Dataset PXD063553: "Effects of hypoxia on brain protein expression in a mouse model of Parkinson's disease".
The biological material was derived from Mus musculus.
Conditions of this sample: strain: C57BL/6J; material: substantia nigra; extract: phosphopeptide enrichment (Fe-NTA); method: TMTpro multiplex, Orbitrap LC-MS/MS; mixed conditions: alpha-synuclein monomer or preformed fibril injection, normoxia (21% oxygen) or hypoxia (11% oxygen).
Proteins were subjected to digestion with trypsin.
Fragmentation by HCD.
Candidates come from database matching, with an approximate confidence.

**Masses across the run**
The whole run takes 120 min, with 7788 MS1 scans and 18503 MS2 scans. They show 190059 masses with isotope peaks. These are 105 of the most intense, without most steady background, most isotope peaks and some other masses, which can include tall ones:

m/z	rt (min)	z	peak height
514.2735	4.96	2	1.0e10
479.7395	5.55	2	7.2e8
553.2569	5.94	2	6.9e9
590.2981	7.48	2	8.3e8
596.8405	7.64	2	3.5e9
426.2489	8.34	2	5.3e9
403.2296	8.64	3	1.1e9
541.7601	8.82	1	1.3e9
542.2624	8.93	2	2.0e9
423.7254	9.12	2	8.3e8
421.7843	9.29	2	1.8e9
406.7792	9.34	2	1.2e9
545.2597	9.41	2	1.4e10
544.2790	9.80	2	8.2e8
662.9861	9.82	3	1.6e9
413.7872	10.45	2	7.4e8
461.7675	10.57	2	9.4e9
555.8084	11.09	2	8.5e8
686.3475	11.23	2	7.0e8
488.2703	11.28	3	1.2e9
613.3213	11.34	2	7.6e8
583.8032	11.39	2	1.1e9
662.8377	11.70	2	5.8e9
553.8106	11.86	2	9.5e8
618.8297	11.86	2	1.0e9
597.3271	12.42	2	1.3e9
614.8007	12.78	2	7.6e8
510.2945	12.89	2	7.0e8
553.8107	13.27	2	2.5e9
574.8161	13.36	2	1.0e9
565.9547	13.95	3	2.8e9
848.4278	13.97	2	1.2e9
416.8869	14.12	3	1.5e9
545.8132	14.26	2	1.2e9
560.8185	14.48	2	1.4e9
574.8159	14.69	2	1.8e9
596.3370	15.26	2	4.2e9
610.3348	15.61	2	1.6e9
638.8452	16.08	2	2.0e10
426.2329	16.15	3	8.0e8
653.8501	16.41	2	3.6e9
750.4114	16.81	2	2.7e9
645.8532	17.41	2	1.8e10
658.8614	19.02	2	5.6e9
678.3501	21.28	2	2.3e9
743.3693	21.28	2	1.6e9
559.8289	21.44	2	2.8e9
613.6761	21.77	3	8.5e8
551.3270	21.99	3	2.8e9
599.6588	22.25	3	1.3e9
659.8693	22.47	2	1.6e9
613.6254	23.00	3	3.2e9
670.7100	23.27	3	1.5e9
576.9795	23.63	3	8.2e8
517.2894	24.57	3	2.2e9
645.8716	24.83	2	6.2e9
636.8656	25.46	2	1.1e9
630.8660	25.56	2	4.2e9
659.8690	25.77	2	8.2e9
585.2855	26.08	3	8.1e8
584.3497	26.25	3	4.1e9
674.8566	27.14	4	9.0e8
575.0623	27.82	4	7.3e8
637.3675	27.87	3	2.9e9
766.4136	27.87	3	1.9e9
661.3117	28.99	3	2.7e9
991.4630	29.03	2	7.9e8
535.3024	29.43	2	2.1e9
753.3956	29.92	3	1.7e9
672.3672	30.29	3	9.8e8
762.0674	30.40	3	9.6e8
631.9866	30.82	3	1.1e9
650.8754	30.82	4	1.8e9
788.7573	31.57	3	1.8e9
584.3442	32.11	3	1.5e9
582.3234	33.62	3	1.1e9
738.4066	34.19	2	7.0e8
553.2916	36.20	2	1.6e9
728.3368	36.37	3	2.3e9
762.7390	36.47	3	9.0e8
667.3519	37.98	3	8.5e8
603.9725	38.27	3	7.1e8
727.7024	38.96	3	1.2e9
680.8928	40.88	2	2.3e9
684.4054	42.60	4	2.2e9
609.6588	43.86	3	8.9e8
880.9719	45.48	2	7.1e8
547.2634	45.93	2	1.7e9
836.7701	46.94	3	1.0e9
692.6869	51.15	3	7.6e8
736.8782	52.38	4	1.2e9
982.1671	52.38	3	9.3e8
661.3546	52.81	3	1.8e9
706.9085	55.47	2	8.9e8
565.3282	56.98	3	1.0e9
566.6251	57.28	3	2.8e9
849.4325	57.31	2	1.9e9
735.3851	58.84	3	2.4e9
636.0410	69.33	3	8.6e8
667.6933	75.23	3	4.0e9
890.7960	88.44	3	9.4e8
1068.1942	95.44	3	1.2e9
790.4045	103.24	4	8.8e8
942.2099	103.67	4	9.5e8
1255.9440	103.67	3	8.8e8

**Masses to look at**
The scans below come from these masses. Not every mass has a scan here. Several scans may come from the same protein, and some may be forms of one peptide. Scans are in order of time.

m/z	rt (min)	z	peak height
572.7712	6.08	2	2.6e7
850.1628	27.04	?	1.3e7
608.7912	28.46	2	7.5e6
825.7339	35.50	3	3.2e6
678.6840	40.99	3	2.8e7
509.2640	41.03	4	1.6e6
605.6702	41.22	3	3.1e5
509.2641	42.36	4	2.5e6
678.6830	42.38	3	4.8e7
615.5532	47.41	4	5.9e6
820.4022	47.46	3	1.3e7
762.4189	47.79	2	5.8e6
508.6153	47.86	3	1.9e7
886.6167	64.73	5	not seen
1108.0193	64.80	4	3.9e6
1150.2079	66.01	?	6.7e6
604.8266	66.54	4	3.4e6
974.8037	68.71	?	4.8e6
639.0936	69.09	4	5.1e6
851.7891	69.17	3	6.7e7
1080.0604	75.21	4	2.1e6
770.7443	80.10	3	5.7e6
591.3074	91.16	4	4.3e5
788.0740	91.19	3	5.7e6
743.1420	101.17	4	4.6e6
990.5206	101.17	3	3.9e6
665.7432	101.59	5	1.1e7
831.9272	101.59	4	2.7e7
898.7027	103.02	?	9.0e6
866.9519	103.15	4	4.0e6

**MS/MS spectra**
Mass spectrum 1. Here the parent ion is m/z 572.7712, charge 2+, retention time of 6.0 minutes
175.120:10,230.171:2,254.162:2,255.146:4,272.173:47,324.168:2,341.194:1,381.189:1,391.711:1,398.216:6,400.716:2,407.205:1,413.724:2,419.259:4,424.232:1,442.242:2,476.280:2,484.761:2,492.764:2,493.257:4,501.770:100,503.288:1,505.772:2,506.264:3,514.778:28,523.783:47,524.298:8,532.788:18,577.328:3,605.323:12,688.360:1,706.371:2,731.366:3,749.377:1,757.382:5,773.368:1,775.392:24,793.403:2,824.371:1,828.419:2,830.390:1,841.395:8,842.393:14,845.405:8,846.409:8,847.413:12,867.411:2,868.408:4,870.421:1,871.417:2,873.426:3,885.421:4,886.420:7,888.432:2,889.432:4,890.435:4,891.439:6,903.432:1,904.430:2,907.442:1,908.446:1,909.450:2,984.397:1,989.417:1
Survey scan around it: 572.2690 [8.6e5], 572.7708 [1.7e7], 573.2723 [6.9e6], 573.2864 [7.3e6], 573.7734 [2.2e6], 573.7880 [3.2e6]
Annotated peaks:
175.12 → y1
254.16 → y2-H2O
255.15 → y2-NH3
272.17 → y2
341.19 → y3-H3PO4
419.26 → b1
442.24 → y4-H3PO4
476.28 → b2
523.78 → precursor-H3PO4^2+
577.33 → a3
605.32 → b3
688.36 → b4-H2O
706.37 → b4
775.39 → b5-H3PO4
Call: (tmtpro)-NGETS(ph)PR, probability 99%
Source protein: Gamma-adducin (Add3, Q9QYB5)

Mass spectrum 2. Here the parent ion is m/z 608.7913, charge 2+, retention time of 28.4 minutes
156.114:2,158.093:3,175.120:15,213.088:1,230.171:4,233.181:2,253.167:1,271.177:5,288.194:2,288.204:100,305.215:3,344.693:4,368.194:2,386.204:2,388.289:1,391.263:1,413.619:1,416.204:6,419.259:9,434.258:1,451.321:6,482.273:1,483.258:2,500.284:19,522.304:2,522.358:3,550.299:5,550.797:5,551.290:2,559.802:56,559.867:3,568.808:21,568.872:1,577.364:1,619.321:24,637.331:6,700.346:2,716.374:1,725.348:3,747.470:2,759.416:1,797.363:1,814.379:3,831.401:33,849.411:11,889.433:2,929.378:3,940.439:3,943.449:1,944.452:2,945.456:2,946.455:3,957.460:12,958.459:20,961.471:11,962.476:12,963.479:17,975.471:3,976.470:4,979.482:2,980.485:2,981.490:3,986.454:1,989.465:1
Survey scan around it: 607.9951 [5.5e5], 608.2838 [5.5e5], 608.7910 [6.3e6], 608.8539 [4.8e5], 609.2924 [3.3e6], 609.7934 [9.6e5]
Annotated peaks:
158.09 → y1-NH3
175.12 → y1
213.09 → int(PD)
271.18 → y2-NH3
288.20 → y2
305.22 → intact tag
386.20 → y3-NH3
391.26 → a1
419.26 → b1
482.27 → y4-H2O
483.26 → y4-NH3
500.28 → y4
522.30 → a2
550.30 → b2
559.80 → precursor-H3PO4^2+
619.32 → b3-H3PO4
700.35 → y6-H3PO4
716.37 → b4-H3PO4
831.40 → b5-H3PO4
929.38 → b5
Call: (tmtpro)-NMS(ph)PDLR, probability 99%
Source protein: Gamma-adducin (Add3, Q9QYB5)

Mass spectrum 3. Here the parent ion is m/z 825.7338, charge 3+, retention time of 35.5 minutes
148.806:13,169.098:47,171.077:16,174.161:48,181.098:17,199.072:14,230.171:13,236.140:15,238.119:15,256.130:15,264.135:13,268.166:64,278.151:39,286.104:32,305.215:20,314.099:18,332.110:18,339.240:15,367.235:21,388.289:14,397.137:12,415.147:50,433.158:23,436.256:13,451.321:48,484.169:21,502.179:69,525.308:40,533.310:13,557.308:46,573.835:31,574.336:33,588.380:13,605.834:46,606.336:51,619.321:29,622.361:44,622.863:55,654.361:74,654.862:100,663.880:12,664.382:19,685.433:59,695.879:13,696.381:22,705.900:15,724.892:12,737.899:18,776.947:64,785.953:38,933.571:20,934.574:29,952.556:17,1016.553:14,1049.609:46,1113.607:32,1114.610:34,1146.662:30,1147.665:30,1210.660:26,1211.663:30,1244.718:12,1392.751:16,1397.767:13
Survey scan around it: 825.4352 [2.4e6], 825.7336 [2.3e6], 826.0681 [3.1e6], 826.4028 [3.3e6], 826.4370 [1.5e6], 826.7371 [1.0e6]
Annotated peaks:
199.07 → b2-H2O
238.12 → int(SPA-H2O)
256.13 → int(SPA)
268.17 → int(PAV)
305.22 → intact tag
314.10 → b3-H2O
332.11 → b3
367.24 → int(PAVV)
415.15 → b4-H2O
433.16 → b4
451.32 → y1
502.18 → b5-H2O
525.31 → y7-CH4SO^2+
557.31 → y7^2+
573.84 → y8-CH4SO^2+
574.34 → y8-CH4SO^2+ M+1
588.38 → y2
605.83 → y8^2+
606.34 → y8^2+ M+1
622.36 → y9-CH4SO^2+
622.86 → y9-CH4SO^2+ M+1
654.36 → y9^2+
654.86 → y9^2+ M+1
685.43 → y3
695.88 → y10-H3PO4^2+
696.38 → y10-H3PO4^2+ M+1
952.56 → y6-CH4SO
1016.55 → y6
1049.61 → y7-CH4SO
1113.61 → y7
1114.61 → y7 M+1
1146.66 → y8-CH4SO
1147.67 → y8-CH4SO M+1
1210.66 → y8
1211.66 → y8 M+1
Call: (ac)-SSDTSPAVVTT(ph)PPPPSM(ox)PHK(tmtpro), probability 70%; or (ac)-SSDTS(ph)PAVVTTPPPPSM(ox)PHK(tmtpro), probability 30%
Same sequence; the site is what is uncertain.
Source protein: Gamma-adducin (Add3, Q9QYB5)

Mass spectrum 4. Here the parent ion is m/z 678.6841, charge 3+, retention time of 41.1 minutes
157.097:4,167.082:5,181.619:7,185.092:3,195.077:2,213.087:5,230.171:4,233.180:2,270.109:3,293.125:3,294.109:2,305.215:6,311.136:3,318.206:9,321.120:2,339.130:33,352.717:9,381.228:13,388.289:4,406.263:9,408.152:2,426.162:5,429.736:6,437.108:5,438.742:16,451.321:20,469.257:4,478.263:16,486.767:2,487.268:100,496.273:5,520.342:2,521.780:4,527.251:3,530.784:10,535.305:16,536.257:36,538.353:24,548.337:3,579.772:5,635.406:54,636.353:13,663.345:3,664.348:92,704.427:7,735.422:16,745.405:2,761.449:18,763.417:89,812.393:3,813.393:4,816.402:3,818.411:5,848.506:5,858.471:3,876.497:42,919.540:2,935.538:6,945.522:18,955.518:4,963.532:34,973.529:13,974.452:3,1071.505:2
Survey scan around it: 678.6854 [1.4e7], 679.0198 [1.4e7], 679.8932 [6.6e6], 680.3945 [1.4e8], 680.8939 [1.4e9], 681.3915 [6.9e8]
Annotated peaks:
157.10 → int(SP-CO)
167.08 → int(SP-H2O)
185.09 → int(SP)
213.09 → int(PD)
270.11 → int(PDG)
305.22 → intact tag
318.21 → y3^2+
352.72 → y4-H3PO4^2+
381.23 → y5-H3PO4^2+
406.26 → b1
437.11 → int(PDGS(ph))
438.74 → y6-H3PO4^2+
451.32 → y1
487.27 → y7-H3PO4^2+
520.34 → y2-H2O
527.25 → y7-H2O^2+
530.78 → y8-H3PO4^2+
535.31 → b2
536.26 → y7^2+
538.35 → y2
579.77 → y8^2+
635.41 → y3
636.35 → a3
664.35 → b3
704.43 → y4-H3PO4
735.42 → a4
745.41 → b4-H2O
761.45 → y5-H3PO4
763.42 → b4
848.51 → a5
876.50 → b5
935.54 → a6
945.52 → b6-H2O
963.53 → b6
973.53 → y7-H3PO4
974.45 → y6
1071.51 → y7
Call: (tmtpro)-TEEVLSPDGS(ph)PSK(tmtpro), probability 99%
Source protein: Gamma-adducin (Add3, Q9QYB5)

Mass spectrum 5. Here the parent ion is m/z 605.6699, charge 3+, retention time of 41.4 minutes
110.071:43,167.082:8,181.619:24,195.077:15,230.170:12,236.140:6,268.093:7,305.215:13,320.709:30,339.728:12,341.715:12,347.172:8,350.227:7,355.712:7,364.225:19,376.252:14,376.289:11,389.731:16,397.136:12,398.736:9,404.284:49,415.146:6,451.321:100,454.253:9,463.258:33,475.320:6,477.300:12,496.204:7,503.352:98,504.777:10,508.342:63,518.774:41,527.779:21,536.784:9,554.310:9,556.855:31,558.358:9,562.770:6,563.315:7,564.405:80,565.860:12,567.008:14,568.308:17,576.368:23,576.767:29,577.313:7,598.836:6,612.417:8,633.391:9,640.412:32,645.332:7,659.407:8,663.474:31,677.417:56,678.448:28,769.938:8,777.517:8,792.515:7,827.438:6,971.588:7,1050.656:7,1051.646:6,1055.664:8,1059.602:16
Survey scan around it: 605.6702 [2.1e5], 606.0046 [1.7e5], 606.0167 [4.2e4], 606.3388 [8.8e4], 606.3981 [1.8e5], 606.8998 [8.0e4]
Annotated peaks:
110.07 → imm. H
305.22 → intact tag
320.71 → b3^2+
364.23 → b4^2+
376.29 → a1
398.74 → b5-H3PO4^2+
404.28 → b1
451.32 → y1
463.26 → b6-H3PO4^2+
503.35 → b2
527.78 → b7-H3PO4^2+
564.41 → y2
576.77 → b7^2+
577.31 → b8-H3PO4^2+
612.42 → a3
640.41 → b3
663.47 → y3
792.52 → y4
Call: (tmtpro)-VVHSS(ph)EEVIK(tmtpro), probability 85%; or (tmtpro)-VVHS(ph)SEEVIK(tmtpro), probability 15%
Same sequence; the site is what is uncertain.
Source protein: Ras-related protein Rab-39B (Rab39b, Q8BHC1)

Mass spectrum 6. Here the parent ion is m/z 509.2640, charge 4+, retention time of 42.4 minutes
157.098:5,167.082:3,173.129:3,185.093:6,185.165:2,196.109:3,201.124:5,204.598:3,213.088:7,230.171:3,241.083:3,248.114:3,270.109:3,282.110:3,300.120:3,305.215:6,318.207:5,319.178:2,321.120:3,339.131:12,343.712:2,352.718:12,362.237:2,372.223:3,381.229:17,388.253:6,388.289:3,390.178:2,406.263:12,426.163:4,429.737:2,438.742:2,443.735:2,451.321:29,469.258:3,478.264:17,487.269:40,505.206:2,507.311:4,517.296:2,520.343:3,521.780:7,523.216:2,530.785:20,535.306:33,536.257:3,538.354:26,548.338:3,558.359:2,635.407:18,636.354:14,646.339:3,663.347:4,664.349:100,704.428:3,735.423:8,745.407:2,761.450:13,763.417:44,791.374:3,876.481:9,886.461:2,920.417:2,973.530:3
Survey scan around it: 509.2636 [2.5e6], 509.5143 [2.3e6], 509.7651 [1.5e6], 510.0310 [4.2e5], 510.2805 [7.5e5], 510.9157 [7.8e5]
Same neutral mass as scan 4, in a different charge state. The peaks in common include scan 4's b2, b3, b4, y1, y2, y3, y3^2+ and y7^2+.
Annotated peaks:
157.10 → int(SP-CO)
167.08 → int(SP-H2O)
173.13 → int(LS-CO)
185.09 → int(SP)
201.12 → int(LS)
213.09 → int(PD)
270.11 → int(PDG)
282.11 → int(SPD-H2O)
300.12 → int(SPD)
305.22 → intact tag
318.21 → y3^2+
352.72 → y4-H3PO4^2+
381.23 → y5-H3PO4^2+
406.26 → b1
438.74 → y6-H3PO4^2+
451.32 → y1
487.27 → y7-H3PO4^2+
507.31 → a2
517.30 → b2-H2O
520.34 → y2-H2O
530.79 → y8-H3PO4^2+
535.31 → b2
536.26 → y7^2+
538.35 → y2
635.41 → y3
636.35 → a3
646.34 → b3-H2O
664.35 → b3
704.43 → y4-H3PO4
735.42 → a4
745.41 → b4-H2O
761.45 → y5-H3PO4
763.42 → b4
876.48 → y6-H3PO4
973.53 → y7-H3PO4
Call: (tmtpro)-TEEVLSPDGS(ph)PSK(tmtpro), probability 99%
Source protein: Gamma-adducin (Add3, Q9QYB5)

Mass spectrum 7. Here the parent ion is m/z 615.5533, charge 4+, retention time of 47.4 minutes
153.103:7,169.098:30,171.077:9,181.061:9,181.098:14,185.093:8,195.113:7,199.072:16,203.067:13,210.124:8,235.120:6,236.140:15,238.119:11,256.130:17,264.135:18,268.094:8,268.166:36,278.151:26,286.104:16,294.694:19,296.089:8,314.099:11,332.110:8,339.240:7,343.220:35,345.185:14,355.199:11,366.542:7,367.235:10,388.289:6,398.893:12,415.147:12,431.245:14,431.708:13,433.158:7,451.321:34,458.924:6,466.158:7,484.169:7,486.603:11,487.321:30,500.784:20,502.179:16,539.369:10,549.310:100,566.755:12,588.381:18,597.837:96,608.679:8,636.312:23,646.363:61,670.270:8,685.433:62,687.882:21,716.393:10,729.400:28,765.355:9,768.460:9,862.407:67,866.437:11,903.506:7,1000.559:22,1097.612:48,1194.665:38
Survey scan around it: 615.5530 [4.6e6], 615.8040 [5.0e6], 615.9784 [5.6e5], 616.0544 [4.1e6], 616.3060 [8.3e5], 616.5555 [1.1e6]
Annotated peaks:
169.10 → int(PA)
185.09 → int(SP)
195.11 → int(PP)
199.07 → b2-H2O
203.07 → int(SD)
235.12 → int(PH)
238.12 → int(SPA-H2O)
256.13 → int(SPA)
268.17 → int(PAV)
294.69 → y2^2+
314.10 → b3-H2O
332.11 → b3
343.22 → y3^2+
355.20 → int(SPAV)
366.54 → y7^3+
367.24 → int(PAVV)
398.89 → y8^3+
415.15 → b4-H2O
431.25 → y9^3+
433.16 → b4
451.32 → y1
500.78 → y6^2+
502.18 → b5-H2O
549.31 → y7^2+
588.38 → y2
597.84 → y8^2+
646.36 → y9^2+
670.27 → b7-H2O
685.43 → y3
687.88 → y10-H3PO4^2+
903.51 → y5
1000.56 → y6
1097.61 → y7
1194.67 → y8
Call: (ac)-SSDTSPAVVTT(ph)PPPPSMPHK(tmtpro), probability 65%; or (ac)-SSDTS(ph)PAVVTTPPPPSMPHK(tmtpro), probability 30%
Same sequence; the site is what is uncertain.
Source protein: Gamma-adducin (Add3, Q9QYB5)

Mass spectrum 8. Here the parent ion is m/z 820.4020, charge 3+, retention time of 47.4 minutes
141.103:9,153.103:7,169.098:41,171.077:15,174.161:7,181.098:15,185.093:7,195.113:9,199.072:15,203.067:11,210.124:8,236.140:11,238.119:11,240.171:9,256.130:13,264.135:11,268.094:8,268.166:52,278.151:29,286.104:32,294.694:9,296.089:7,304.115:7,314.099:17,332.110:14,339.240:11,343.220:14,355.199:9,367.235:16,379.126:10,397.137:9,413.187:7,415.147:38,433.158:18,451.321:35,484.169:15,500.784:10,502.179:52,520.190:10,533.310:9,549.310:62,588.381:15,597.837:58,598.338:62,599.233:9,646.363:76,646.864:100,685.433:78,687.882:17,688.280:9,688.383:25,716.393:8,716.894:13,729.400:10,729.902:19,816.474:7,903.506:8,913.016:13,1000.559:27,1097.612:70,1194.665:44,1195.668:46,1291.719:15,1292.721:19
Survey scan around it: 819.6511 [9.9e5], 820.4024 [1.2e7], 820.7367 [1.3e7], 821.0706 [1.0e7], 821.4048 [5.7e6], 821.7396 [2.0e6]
Annotated peaks:
141.10 → int(PA-CO)
169.10 → int(PA)
185.09 → int(SP)
195.11 → int(PP)
199.07 → b2-H2O
203.07 → int(SD)
238.12 → int(SPA-H2O)
256.13 → int(SPA)
268.17 → int(PAV)
294.69 → y2^2+
304.12 → a3
314.10 → b3-H2O
332.11 → b3
343.22 → y3^2+
355.20 → int(SPAV)
367.24 → int(PAVV)
413.19 → int(PPSM)
415.15 → b4-H2O
433.16 → b4
451.32 → y1
500.78 → y6^2+
502.18 → b5-H2O
520.19 → b5
549.31 → y7^2+
588.38 → y2
597.84 → y8^2+
598.34 → y8^2+ M+1
599.23 → b6-H2O
646.36 → y9^2+
646.86 → y9^2+ M+1
685.43 → y3
687.88 → y10-H3PO4^2+
688.28 → b7
688.38 → y10-H3PO4^2+ M+1
816.47 → y4
903.51 → y5
1000.56 → y6
1097.61 → y7
1194.67 → y8
1195.67 → y8 M+1
1291.72 → y9
1292.72 → y9 M+1
Call: (ac)-SSDTSPAVVTT(ph)PPPPSMPHK(tmtpro), probability 95%
Source protein: Gamma-adducin (Add3, Q9QYB5)

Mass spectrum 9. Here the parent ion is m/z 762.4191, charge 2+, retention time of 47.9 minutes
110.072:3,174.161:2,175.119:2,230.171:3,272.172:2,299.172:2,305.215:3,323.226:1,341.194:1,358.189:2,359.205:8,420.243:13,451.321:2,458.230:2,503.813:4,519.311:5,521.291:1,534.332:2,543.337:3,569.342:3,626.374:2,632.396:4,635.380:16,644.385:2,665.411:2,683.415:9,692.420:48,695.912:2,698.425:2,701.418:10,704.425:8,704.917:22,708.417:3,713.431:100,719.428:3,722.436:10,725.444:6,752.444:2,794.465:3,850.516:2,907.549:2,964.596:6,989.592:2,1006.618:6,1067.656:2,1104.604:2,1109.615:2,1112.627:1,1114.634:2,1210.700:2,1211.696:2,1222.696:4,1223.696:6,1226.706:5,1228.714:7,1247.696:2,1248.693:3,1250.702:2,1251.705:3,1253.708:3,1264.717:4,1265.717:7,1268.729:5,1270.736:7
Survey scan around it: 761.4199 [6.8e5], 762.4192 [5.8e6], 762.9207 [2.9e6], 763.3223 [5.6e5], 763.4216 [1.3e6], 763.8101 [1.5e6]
Annotated peaks:
175.12 → y1
305.22 → intact tag
341.19 → y3-H2O
359.21 → y3
420.24 → b1
503.81 → y9-H3PO4^2+
519.31 → b2
534.33 → b7-H3PO4^2+
626.37 → b9-H3PO4^2+
632.40 → b3
701.42 → b4-H3PO4
708.42 → y6-NH3
713.43 → precursor-H3PO4^2+
725.44 → y6
794.47 → y7-H3PO4
907.55 → y8-H3PO4
1006.62 → y9-H3PO4
1067.66 → b7-H3PO4
1104.60 → y9
Call: (tmtpro)-DVLS(ph)PLRPSR, probability 99%
Source protein: Kinesin-like protein KIF1A (Kif1a, P33173)

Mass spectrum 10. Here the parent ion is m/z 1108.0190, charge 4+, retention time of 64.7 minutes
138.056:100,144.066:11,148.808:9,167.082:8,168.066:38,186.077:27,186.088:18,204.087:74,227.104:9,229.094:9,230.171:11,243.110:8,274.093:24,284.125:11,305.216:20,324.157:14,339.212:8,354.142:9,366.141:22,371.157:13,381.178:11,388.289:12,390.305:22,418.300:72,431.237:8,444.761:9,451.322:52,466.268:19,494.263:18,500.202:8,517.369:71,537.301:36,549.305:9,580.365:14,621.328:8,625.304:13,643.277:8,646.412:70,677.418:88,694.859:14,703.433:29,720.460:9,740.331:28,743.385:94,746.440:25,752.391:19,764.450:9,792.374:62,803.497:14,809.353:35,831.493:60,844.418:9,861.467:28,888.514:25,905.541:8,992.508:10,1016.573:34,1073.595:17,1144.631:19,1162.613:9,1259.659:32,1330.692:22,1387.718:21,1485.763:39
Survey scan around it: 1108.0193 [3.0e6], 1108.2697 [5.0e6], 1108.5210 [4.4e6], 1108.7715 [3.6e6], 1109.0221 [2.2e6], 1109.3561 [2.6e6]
Annotated peaks:
186.09 → int(GQ)
227.10 → int(PE)
229.09 → int(NN)
243.11 → int(GQG)
284.13 → int(PEG)
305.22 → intact tag
324.16 → int(PPE)
339.21 → y3^2+
371.16 → int(PSAD)
381.18 → int(PPEG)
390.31 → a1
418.30 → b1
431.24 → y5-H3PO4^2+
451.32 → y1
494.26 → int(PPEGL)
500.20 → int(PSADE)
517.37 → b2
580.37 → y2
625.30 → int(PPEGLM)
643.28 → int(PEGLMD)
646.41 → b3
677.42 → y3
694.86 → y10-H3PO4^2+
703.43 → b4
743.39 → y11-H3PO4^2+
746.44 → y4-H3PO4
792.37 → y11^2+
803.50 → a5
831.49 → b5
844.42 → y4
861.47 → y5-H3PO4
888.51 → b6
992.51 → y6-H3PO4
1016.57 → b7
1073.60 → b8
1144.63 → b9
1162.61 → y8-H3PO4
1259.66 → b10
1330.69 → b11
1387.72 → b12
1485.76 → y11-H3PO4
Call: (tmtpro)-IVEGQGQGADAGPSADEVNNNTC(cam)SAVPPEGLMDS(ph)PEK(tmtpro), probability 99%
Source protein: Kinesin-like protein KIF1A (Kif1a, P33173)

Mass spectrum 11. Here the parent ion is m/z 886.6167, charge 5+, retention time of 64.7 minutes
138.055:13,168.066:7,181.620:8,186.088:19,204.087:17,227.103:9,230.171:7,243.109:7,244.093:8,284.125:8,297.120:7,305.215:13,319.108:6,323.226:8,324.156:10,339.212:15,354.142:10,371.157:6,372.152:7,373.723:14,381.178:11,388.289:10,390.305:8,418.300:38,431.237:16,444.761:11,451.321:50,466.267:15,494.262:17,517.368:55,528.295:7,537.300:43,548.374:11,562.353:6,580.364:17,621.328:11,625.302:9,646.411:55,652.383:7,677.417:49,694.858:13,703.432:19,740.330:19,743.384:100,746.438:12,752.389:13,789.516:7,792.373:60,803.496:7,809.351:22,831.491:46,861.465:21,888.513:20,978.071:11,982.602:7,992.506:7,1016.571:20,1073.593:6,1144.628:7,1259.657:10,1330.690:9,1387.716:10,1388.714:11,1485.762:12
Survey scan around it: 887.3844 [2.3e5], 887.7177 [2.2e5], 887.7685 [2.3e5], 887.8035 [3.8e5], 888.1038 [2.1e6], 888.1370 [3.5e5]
Same neutral mass as scan 10, at another charge and at about the same time. The peaks in common include scan 10's b10, b11, b12, y1, y2, y3, y3^2+ and y11^2+.
Annotated peaks:
186.09 → int(GQ)
227.10 → int(PE)
243.11 → int(GQG)
244.09 → int(GAD)
284.13 → int(PEG)
305.22 → intact tag
319.11 → int(C(cam)SA)
324.16 → int(PPE)
339.21 → y3^2+
371.16 → int(PSAD)
372.15 → int(EGQG)
373.72 → y4-H3PO4^2+
381.18 → int(PPEG)
390.31 → a1
418.30 → b1
431.24 → y5-H3PO4^2+
451.32 → y1
494.26 → int(PPEGL)
517.37 → b2
562.35 → y2-H2O
580.36 → y2
625.30 → int(PPEGLM)
646.41 → b3
677.42 → y3
694.86 → y10-H3PO4^2+
703.43 → b4
743.38 → y11-H3PO4^2+
746.44 → y4-H3PO4
792.37 → y11^2+
803.50 → a5
831.49 → b5
861.47 → y5-H3PO4
888.51 → b6
992.51 → y6-H3PO4
1016.57 → b7
1073.59 → b8
1144.63 → b9
1259.66 → b10
1330.69 → b11
1387.72 → b12
1388.71 → y10-H3PO4
1485.76 → y11-H3PO4
Call: (tmtpro)-IVEGQGQGADAGPSADEVNNNTC(cam)SAVPPEGLMDS(ph)PEK(tmtpro), probability 99%
Source protein: Kinesin-like protein KIF1A (Kif1a, P33173)

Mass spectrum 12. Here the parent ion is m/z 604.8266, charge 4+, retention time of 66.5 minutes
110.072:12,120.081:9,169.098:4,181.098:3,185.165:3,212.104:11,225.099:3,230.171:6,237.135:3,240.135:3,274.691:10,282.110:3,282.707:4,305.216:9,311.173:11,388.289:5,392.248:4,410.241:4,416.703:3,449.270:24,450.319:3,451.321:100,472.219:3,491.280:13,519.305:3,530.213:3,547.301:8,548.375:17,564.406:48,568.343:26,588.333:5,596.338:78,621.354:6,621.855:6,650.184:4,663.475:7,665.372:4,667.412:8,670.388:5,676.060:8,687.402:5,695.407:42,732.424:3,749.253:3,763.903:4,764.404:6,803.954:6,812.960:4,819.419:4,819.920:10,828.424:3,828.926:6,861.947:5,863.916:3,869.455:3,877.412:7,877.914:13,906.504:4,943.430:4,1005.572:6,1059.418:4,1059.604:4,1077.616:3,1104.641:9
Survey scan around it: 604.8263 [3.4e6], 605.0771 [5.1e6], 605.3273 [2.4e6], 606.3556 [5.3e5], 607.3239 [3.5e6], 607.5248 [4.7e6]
Annotated peaks:
110.07 → imm. H
120.08 → imm. F
212.10 → int(PN)
225.10 → int(HS)
237.14 → int(VH)
282.71 → y2^2+
305.22 → intact tag
311.17 → int(VPN)
392.25 → b1
410.24 → int(VPNV)
449.27 → b2
451.32 → y1
547.30 → int(PNVVH)
564.41 → y2
568.34 → a3
596.34 → b3
621.35 → b9^2+
621.86 → b9^2+ M+1
663.48 → y3
667.41 → a4
695.41 → b4
763.90 → b12-H3PO4^2+
764.40 → b12-H3PO4^2+ M+1
828.42 → b13-H3PO4^2+
828.93 → b13-H3PO4^2+ M+1
877.41 → b13^2+
877.91 → b13^2+ M+1
906.50 → b6
1005.57 → b7
1077.62 → y7-H3PO4
1104.64 → b8
Call: (tmtpro)-SGFVPNVVHSS(ph)EEVIK(tmtpro), probability 50%; or (tmtpro)-SGFVPNVVHS(ph)SEEVIK(tmtpro), probability 50%
Same sequence; the site is what is uncertain.
Source protein: Ras-related protein Rab-39B (Rab39b, Q8BHC1)

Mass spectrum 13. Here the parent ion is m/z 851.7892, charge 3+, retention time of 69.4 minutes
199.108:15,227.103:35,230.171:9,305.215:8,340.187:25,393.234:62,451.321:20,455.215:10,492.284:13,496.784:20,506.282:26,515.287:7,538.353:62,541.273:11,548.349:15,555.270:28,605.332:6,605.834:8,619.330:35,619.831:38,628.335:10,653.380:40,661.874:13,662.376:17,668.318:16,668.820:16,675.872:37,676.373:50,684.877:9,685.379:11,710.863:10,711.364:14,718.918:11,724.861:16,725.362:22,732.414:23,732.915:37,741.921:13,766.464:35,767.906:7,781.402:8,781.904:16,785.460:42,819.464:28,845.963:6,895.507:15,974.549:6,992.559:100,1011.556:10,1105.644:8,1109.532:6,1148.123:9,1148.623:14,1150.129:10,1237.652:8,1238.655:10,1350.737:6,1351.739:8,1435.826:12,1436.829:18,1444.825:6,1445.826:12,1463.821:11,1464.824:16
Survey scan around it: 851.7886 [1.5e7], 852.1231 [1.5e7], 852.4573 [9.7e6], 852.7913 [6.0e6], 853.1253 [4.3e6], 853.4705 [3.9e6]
Annotated peaks:
199.11 → int(PE-CO)
227.10 → int(PE)
305.22 → intact tag
340.19 → int(PEL)
393.23 → b5-H3PO4^2+
451.32 → y1
455.22 → int(PELD)
496.78 → y6^2+
506.28 → b7-H3PO4^2+
538.35 → y2
548.35 → b2
555.27 → b7^2+
619.33 → b9-H3PO4^2+
619.83 → b9-H3PO4^2+ M+1
653.38 → y3
668.32 → b9^2+
668.82 → b9^2+ M+1
675.87 → b10-H3PO4^2+
676.37 → b10-H3PO4^2+ M+1
724.86 → b10^2+
725.36 → b10^2+ M+1
732.41 → b11-H3PO4^2+
732.92 → b11-H3PO4^2+ M+1
766.46 → y4
781.40 → b11^2+
785.46 → b5-H3PO4
895.51 → y5
974.55 → y6-H2O
992.56 → y6
1011.56 → b7-H3PO4
1105.64 → y7
1109.53 → b7
1237.65 → b9-H3PO4
1238.66 → b9-H3PO4 M+1
1350.74 → b10-H3PO4
1351.74 → b10-H3PO4 M+1
1444.83 → y10
1463.82 → b11-H3PO4
1464.82 → b11-H3PO4 M+1
Call: (tmtpro)-SRPAS(ph)PEPELLPELDSK(tmtpro), probability 99%
Source protein: Kinesin-like protein KIF1A (Kif1a, P33173)

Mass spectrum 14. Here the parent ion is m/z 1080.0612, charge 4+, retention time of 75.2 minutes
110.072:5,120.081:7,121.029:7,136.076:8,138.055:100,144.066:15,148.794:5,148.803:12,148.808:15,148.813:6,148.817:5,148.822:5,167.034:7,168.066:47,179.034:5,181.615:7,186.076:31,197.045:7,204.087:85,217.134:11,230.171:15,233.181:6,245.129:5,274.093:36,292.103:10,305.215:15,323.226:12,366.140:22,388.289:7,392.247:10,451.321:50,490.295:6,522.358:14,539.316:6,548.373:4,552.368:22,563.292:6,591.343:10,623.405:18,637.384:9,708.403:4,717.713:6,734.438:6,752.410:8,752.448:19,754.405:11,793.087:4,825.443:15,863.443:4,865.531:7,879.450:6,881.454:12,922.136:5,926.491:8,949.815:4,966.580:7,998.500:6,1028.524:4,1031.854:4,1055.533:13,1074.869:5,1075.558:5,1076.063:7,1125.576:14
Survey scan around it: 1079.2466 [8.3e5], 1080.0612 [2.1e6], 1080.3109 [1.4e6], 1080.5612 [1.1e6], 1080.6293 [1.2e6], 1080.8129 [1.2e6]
Annotated peaks: no ion series assigned
Call: not identified

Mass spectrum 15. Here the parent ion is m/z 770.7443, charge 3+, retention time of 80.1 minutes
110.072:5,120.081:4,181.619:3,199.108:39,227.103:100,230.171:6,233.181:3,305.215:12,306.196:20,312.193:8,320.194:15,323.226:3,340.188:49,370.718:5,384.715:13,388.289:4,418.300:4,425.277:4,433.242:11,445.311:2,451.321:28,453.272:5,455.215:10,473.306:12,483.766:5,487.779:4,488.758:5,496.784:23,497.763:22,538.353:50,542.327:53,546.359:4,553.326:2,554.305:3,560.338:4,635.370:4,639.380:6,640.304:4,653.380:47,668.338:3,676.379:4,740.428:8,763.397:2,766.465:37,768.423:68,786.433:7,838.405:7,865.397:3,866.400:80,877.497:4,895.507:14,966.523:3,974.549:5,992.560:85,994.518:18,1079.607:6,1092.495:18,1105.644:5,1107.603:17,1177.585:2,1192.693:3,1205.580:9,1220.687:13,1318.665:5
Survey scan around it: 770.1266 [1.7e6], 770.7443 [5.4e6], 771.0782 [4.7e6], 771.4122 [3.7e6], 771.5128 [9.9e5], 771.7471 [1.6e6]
Against scan 13, the neutral mass is about 243.13 Da lighter. Recurring here: that scan's y1, y2, y3, y4, y5, y6, y6^2+ and y7. Shifted by that mass: scan 13's b7 to 866.40 (b5 here).
Annotated peaks:
199.11 → int(PE-CO)
227.10 → int(PE)
305.22 → intact tag
340.19 → int(PEL)
445.31 → a2
451.32 → y1
453.27 → int(PELL)
455.22 → int(PELD)
473.31 → b2
487.78 → y6-H2O^2+
496.78 → y6^2+
538.35 → y2
542.33 → b3-H3PO4
553.33 → y7^2+
635.37 → y3-H2O
639.38 → b4-H3PO4
640.30 → b3
653.38 → y3
766.47 → y4
768.42 → b5-H3PO4
838.41 → a5
866.40 → b5
877.50 → y5-H2O
895.51 → y5
974.55 → y6-H2O
992.56 → y6
994.52 → b7-H3PO4
1092.50 → b7
1105.64 → y7
1107.60 → b8-H3PO4
1177.59 → a8
1205.58 → b8
1220.69 → b9-H3PO4
1318.67 → b9
Call: (tmtpro)-PAS(ph)PEPELLPELDSK(tmtpro), probability 99%
Source protein: Kinesin-like protein KIF1A (Kif1a, P33173)

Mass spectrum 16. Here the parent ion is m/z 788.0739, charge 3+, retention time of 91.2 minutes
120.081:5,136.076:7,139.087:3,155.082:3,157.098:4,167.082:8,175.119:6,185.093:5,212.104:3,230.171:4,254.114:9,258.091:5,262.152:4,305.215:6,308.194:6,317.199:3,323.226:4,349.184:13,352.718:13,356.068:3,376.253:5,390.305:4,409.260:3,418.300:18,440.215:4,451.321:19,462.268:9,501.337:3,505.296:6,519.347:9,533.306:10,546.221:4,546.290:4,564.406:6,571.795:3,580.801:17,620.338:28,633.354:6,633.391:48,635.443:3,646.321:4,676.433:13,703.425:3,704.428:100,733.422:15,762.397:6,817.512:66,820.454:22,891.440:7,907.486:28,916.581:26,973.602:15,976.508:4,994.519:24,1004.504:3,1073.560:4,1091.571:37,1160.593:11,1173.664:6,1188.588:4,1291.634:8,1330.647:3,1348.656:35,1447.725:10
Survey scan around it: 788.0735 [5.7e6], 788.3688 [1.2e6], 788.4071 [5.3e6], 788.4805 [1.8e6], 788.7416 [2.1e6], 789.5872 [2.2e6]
Annotated peaks:
157.10 → int(VG)
167.08 → int(PS-H2O)
175.12 → y1
185.09 → int(PS)
262.15 → y2
305.22 → intact tag
349.18 → y3
356.07 → int(GMS(ph))
390.31 → a1
418.30 → b1
462.27 → y4
501.34 → b2-H2O
519.35 → b2
533.31 → y5
546.29 → y11^2+
580.80 → y12-H3PO4^2+
620.34 → y6
633.39 → b3
646.32 → y13-H3PO4^2+
676.43 → a4
704.43 → b4
733.42 → y7
817.51 → b5
820.45 → y8
907.49 → y9
916.58 → b6
973.60 → b7
976.51 → y10-H2O
994.52 → y10
1073.56 → y11-H2O
1091.57 → y11
1160.59 → y12-H3PO4
1173.66 → b9-H3PO4
1291.63 → y13-H3PO4
1348.66 → y14-H3PO4
1447.73 → y15-H3PO4
Call: (tmtpro)-LTNALVGMS(ph)PSSSLSALSSR, probability 99%
Source protein: a variant or close relative of Kinesin-like protein KIF1A (Kif1a, P33173)

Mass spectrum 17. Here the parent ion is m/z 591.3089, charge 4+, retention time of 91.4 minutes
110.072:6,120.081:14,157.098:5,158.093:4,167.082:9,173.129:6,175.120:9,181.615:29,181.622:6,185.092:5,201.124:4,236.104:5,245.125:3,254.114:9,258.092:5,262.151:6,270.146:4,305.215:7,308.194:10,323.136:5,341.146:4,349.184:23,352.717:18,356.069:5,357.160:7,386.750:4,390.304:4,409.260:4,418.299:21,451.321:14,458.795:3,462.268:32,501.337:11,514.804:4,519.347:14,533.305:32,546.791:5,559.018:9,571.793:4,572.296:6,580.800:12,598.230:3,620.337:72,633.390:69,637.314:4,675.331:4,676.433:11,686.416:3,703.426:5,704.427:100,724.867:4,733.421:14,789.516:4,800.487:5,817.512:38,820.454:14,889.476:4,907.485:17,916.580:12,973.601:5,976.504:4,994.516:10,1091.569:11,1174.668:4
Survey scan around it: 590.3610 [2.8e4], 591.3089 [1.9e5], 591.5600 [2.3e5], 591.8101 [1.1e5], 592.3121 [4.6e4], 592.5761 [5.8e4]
Same neutral mass as scan 16, in a different charge state and at about the same time. Shared peaks include that scan's y4, y5, y6, y7, y8, y9, y10 and y11.
Annotated peaks:
157.10 → int(VG)
158.09 → y1-NH3
167.08 → int(PS-H2O)
173.13 → int(SL-CO)
175.12 → y1
185.09 → int(PS)
201.12 → int(SL)
245.13 → y2-NH3
262.15 → y2
305.22 → intact tag
349.18 → y3
356.07 → int(GMS(ph))
390.30 → a1
418.30 → b1
462.27 → y4
501.34 → b2-H2O
519.35 → b2
533.31 → y5
580.80 → y12-H3PO4^2+
620.34 → y6
633.39 → b3
676.43 → a4
686.42 → b4-H2O
704.43 → b4
733.42 → y7
789.52 → a5
800.49 → b5-NH3
817.51 → b5
820.45 → y8
889.48 → y9-H2O
907.49 → y9
916.58 → b6
973.60 → b7
976.50 → y10-H2O
994.52 → y10
1091.57 → y11
Call: (tmtpro)-LTNALVGMS(ph)PSSSLSALSSR, probability 99%
Source protein: a variant or close relative of Kinesin-like protein KIF1A (Kif1a, P33173)

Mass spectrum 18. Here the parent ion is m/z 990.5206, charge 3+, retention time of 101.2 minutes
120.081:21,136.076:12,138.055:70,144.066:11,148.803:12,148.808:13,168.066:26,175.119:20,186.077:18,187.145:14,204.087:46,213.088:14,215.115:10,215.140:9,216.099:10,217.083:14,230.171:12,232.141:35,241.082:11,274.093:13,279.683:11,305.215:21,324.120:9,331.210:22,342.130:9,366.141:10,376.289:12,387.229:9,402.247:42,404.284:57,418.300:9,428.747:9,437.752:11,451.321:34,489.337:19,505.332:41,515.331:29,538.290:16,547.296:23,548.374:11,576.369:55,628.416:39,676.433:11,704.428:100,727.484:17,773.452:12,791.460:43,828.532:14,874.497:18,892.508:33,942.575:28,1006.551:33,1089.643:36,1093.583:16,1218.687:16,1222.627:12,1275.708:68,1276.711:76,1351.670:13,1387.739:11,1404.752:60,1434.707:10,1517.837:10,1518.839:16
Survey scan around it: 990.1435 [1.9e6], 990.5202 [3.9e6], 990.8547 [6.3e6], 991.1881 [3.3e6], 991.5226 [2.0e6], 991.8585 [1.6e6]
Annotated peaks:
120.08 → imm. F
175.12 → y1
187.15 → int(TI-CO)
215.12 → y2-NH3
215.14 → int(TI)
216.10 → int(QS)
217.08 → int(SE)
232.14 → y2
305.22 → intact tag
331.21 → y3
376.29 → a1
402.25 → y4
404.28 → b1
505.33 → b2
515.33 → y5
548.37 → a3
576.37 → b3
628.42 → y6
676.43 → a4
704.43 → b4
727.48 → y7
773.45 → b5-H2O
791.46 → b5
828.53 → y8
874.50 → b6-H2O
892.51 → b6
942.58 → y9
1006.55 → b7
1089.64 → y10
1093.58 → b8
1218.69 → y11
1222.63 → b9
1275.71 → y12
1276.71 → y12 M+1
1351.67 → b10
1404.75 → y13
1434.71 → b11-H2O
1517.84 → y14
1518.84 → y14 M+1
Call: (tmtpro)-VTAQSTNSEETIEGEFNTVLLAVGR, probability 99%
Source protein: Thioredoxin reductase 1, cytoplasmic (Txnrd1, Q9JMH6)

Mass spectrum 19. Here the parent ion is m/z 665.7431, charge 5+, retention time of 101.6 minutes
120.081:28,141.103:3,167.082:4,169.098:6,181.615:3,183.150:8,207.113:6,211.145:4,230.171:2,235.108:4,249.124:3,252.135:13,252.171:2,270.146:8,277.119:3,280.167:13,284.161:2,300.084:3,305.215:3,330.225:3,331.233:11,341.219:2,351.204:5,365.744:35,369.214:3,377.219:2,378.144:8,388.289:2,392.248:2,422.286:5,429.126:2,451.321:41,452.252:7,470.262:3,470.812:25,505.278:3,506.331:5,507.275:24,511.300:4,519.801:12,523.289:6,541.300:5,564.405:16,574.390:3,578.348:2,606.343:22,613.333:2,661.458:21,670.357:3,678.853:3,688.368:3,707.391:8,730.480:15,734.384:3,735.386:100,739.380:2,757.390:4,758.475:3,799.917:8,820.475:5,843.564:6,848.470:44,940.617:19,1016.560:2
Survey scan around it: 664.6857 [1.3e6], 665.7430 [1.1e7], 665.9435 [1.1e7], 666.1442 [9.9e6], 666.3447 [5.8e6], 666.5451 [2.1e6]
Annotated peaks:
120.08 → imm. F
141.10 → int(PA-CO)
169.10 → int(PA)
183.15 → int(IP-CO)
207.11 → int(FS-CO)
211.15 → int(IP)
235.11 → int(FS)
249.12 → int(FE-CO)
252.14 → int(PAT-H2O)
270.15 → int(PAT)
277.12 → int(FE)
305.22 → intact tag
331.23 → y3^2+
365.74 → y4-H3PO4^2+
369.21 → int(PATV)
378.14 → int(PLS(ph))
392.25 → b1
422.29 → y5-H3PO4^2+
451.32 → y1
470.26 → int(PATVT)
470.81 → y6-H3PO4^2+
506.33 → y7-H3PO4^2+
507.28 → b2
519.80 → y6^2+
541.30 → int(PATVTA)
564.41 → y2
578.35 → a3
606.34 → b3
661.46 → y3
707.39 → a4
730.48 → y4-H3PO4
735.39 → b4
820.48 → a5
843.56 → y5-H3PO4
848.47 → b5
940.62 → y6-H3PO4
1016.56 → b7
Call: (tmtpro)-SDVEIPATVTAFSFEDDSAPLS(ph)PLK(tmtpro), probability 99%
Source protein: Gamma-adducin (Add3, Q9QYB5)

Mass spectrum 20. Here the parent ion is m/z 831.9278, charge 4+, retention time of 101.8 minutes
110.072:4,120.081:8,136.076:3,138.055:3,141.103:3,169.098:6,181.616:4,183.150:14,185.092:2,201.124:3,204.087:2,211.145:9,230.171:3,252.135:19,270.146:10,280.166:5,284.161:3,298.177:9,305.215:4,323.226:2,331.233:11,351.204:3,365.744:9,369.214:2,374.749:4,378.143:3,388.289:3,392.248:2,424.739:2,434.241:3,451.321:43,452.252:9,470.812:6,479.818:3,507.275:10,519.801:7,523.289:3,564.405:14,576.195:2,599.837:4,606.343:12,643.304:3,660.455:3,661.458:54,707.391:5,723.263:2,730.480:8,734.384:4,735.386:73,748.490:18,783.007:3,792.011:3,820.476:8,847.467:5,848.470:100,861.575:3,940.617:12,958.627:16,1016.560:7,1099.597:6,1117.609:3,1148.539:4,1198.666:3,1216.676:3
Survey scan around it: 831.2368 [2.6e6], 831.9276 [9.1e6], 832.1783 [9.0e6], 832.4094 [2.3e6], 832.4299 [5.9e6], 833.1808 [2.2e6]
Annotated peaks:
120.08 → imm. F
141.10 → int(PA-CO)
169.10 → int(PA)
183.15 → int(IP-CO)
185.09 → int(SP)
201.12 → int(TV)
211.15 → int(IP)
252.14 → int(PAT-H2O)
270.15 → int(PAT)
280.17 → int(PLS-H2O)
298.18 → int(PLS)
305.22 → intact tag
331.23 → y3^2+
365.74 → y4-H2O^2+
369.21 → int(PATV)
374.75 → y4^2+
392.25 → b1
451.32 → y1
470.81 → y6-H2O^2+
479.82 → y6^2+
507.28 → b2
564.41 → y2
606.34 → b3
661.46 → y3
707.39 → a4
730.48 → y4-H2O
735.39 → b4
748.49 → y4
820.48 → a5
848.47 → b5
861.58 → y5
940.62 → y6-H2O
958.63 → y6
1016.56 → b7
1099.60 → b8-H2O
1117.61 → b8
1198.67 → b9-H2O
1216.68 → b9
Call: (tmtpro)-SDVEIPATVTAFSFEDDS(ph)APLSPLK(tmtpro), probability 40%; or (tmtpro)-SDVEIPATVTAFS(ph)FEDDSAPLSPLK(tmtpro), probability 35%; or (tmtpro)-SDVEIPATVT(ph)AFSFEDDSAPLSPLK(tmtpro), probability 20%
Same sequence; the site is what is uncertain.
Source protein: Gamma-adducin (Add3, Q9QYB5)

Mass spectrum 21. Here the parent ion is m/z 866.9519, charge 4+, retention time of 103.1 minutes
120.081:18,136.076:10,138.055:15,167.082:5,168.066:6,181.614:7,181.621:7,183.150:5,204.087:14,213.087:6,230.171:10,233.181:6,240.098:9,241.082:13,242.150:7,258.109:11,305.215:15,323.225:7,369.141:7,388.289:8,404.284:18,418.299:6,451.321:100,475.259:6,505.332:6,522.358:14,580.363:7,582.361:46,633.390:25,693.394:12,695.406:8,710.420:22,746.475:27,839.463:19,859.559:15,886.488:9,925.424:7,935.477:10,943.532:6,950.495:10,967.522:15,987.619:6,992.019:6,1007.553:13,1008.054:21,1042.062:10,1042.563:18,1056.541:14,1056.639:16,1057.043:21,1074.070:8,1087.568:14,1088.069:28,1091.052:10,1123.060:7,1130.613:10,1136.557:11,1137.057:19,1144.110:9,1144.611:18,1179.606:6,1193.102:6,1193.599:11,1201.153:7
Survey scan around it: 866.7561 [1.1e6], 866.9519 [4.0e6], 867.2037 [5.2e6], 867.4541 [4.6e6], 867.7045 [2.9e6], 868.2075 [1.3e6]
Annotated peaks:
120.08 → imm. F
240.10 → int(QE-H2O)
242.15 → int(QI)
258.11 → int(QE)
305.22 → intact tag
404.28 → b1
451.32 → y1
475.26 → y5-H2O^2+
505.33 → b2
582.36 → y2
633.39 → b3
693.39 → y3-NH3
710.42 → y3
746.48 → b4
839.46 → y4
859.56 → b5
886.49 → b13-H3PO4^2+
935.48 → b13^2+
950.50 → y5-NH3
967.52 → y5
987.62 → b6
992.02 → b14^2+
1007.55 → b15-H3PO4^2+
1008.05 → b15-H3PO4^2+ M+1
1056.54 → b15^2+
1056.64 → b7-H3PO4
1057.04 → b15^2+ M+1
1087.57 → b16-H3PO4^2+
1088.07 → b16-H3PO4^2+ M+1
1136.56 → b16^2+
1137.06 → b16^2+ M+1
1144.11 → b17-H3PO4^2+
1144.61 → b17-H3PO4^2+ M+1
1193.10 → b17^2+
1193.60 → b17^2+ M+1
Call: (tmtpro)-VTQILQS(ph)PAFREDLEC(cam)LIQEQMK(tmtpro), probability 99%
Source protein: Gamma-adducin (Add3, Q9QYB5)

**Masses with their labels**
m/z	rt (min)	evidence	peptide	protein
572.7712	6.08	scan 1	(tmtpro)-NGETS(ph)PR	Add3
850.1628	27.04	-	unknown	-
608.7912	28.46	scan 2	(tmtpro)-NMS(ph)PDLR	Add3
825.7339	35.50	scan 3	(ac)-SSDTSPAVVTT(ph)PPPPSM(ox)PHK(tmtpro) (site uncertain)	Add3
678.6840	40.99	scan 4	(tmtpro)-TEEVLSPDGS(ph)PSK(tmtpro)	Add3
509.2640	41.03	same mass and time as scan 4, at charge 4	(tmtpro)-TEEVLSPDGS(ph)PSK(tmtpro)	Add3
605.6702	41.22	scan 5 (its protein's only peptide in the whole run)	(tmtpro)-VVHSS(ph)EEVIK(tmtpro) (site uncertain)	Rab39b (rests on one peptide)
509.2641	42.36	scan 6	(tmtpro)-TEEVLSPDGS(ph)PSK(tmtpro)	Add3
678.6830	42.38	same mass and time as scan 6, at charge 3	(tmtpro)-TEEVLSPDGS(ph)PSK(tmtpro)	Add3
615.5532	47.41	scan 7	(ac)-SSDTSPAVVTT(ph)PPPPSMPHK(tmtpro) (site uncertain)	Add3
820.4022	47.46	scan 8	(ac)-SSDTSPAVVTT(ph)PPPPSMPHK(tmtpro)	Add3
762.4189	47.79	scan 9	(tmtpro)-DVLS(ph)PLRPSR	Kif1a
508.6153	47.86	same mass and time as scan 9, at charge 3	(tmtpro)-DVLS(ph)PLRPSR	Kif1a
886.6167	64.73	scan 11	(tmtpro)-IVEGQGQGADAGPSADEVNNNTC(cam)SAVPPEGLMDS(ph)PEK(tmtpro)	Kif1a
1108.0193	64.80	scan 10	(tmtpro)-IVEGQGQGADAGPSADEVNNNTC(cam)SAVPPEGLMDS(ph)PEK(tmtpro)	Kif1a
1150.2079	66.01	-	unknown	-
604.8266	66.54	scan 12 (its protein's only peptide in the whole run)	(tmtpro)-SGFVPNVVHSS(ph)EEVIK(tmtpro) (site uncertain)	Rab39b (rests on one peptide)
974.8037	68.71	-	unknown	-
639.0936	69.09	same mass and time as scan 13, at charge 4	(tmtpro)-SRPAS(ph)PEPELLPELDSK(tmtpro)	Kif1a
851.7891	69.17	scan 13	(tmtpro)-SRPAS(ph)PEPELLPELDSK(tmtpro)	Kif1a
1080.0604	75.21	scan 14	unknown	-
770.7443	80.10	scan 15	(tmtpro)-PAS(ph)PEPELLPELDSK(tmtpro)	Kif1a
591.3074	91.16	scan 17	(tmtpro)-LTNALVGMS(ph)PSSSLSALSSR	a variant or close relative of Kif1a
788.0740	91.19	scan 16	(tmtpro)-LTNALVGMS(ph)PSSSLSALSSR	a variant or close relative of Kif1a
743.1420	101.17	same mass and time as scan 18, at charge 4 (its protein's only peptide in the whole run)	(tmtpro)-VTAQSTNSEETIEGEFNTVLLAVGR	Txnrd1 (rests on one peptide)
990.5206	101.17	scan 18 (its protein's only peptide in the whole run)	(tmtpro)-VTAQSTNSEETIEGEFNTVLLAVGR	Txnrd1 (rests on one peptide)
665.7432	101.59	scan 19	(tmtpro)-SDVEIPATVTAFSFEDDSAPLS(ph)PLK(tmtpro)	Add3
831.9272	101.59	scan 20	(tmtpro)-SDVEIPATVTAFSFEDDS(ph)APLSPLK(tmtpro) (site uncertain)	Add3
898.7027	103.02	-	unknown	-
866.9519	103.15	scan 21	(tmtpro)-VTQILQS(ph)PAFREDLEC(cam)LIQEQMK(tmtpro)	Add3

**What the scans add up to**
- Scans 1, 2, 3, 4, 6, 7, 8, 19, 20 and 21: 6 peptides of Gamma-adducin (Add3, Q9QYB5). These scans cover residues 2-21, 40-46, 58-80, 402-426, 457-463 and 668-680 of its 706 residues.
- Scans 5 and 12: 2 peptides of Ras-related protein Rab-39B (Rab39b, Q8BHC1). These scans cover residues 191-206 of its 213 residues.
- Scans 9, 10, 11, 13, 15, 16 and 17: 5 peptides of Kinesin-like protein KIF1A (Kif1a, P33173) or of its close relatives.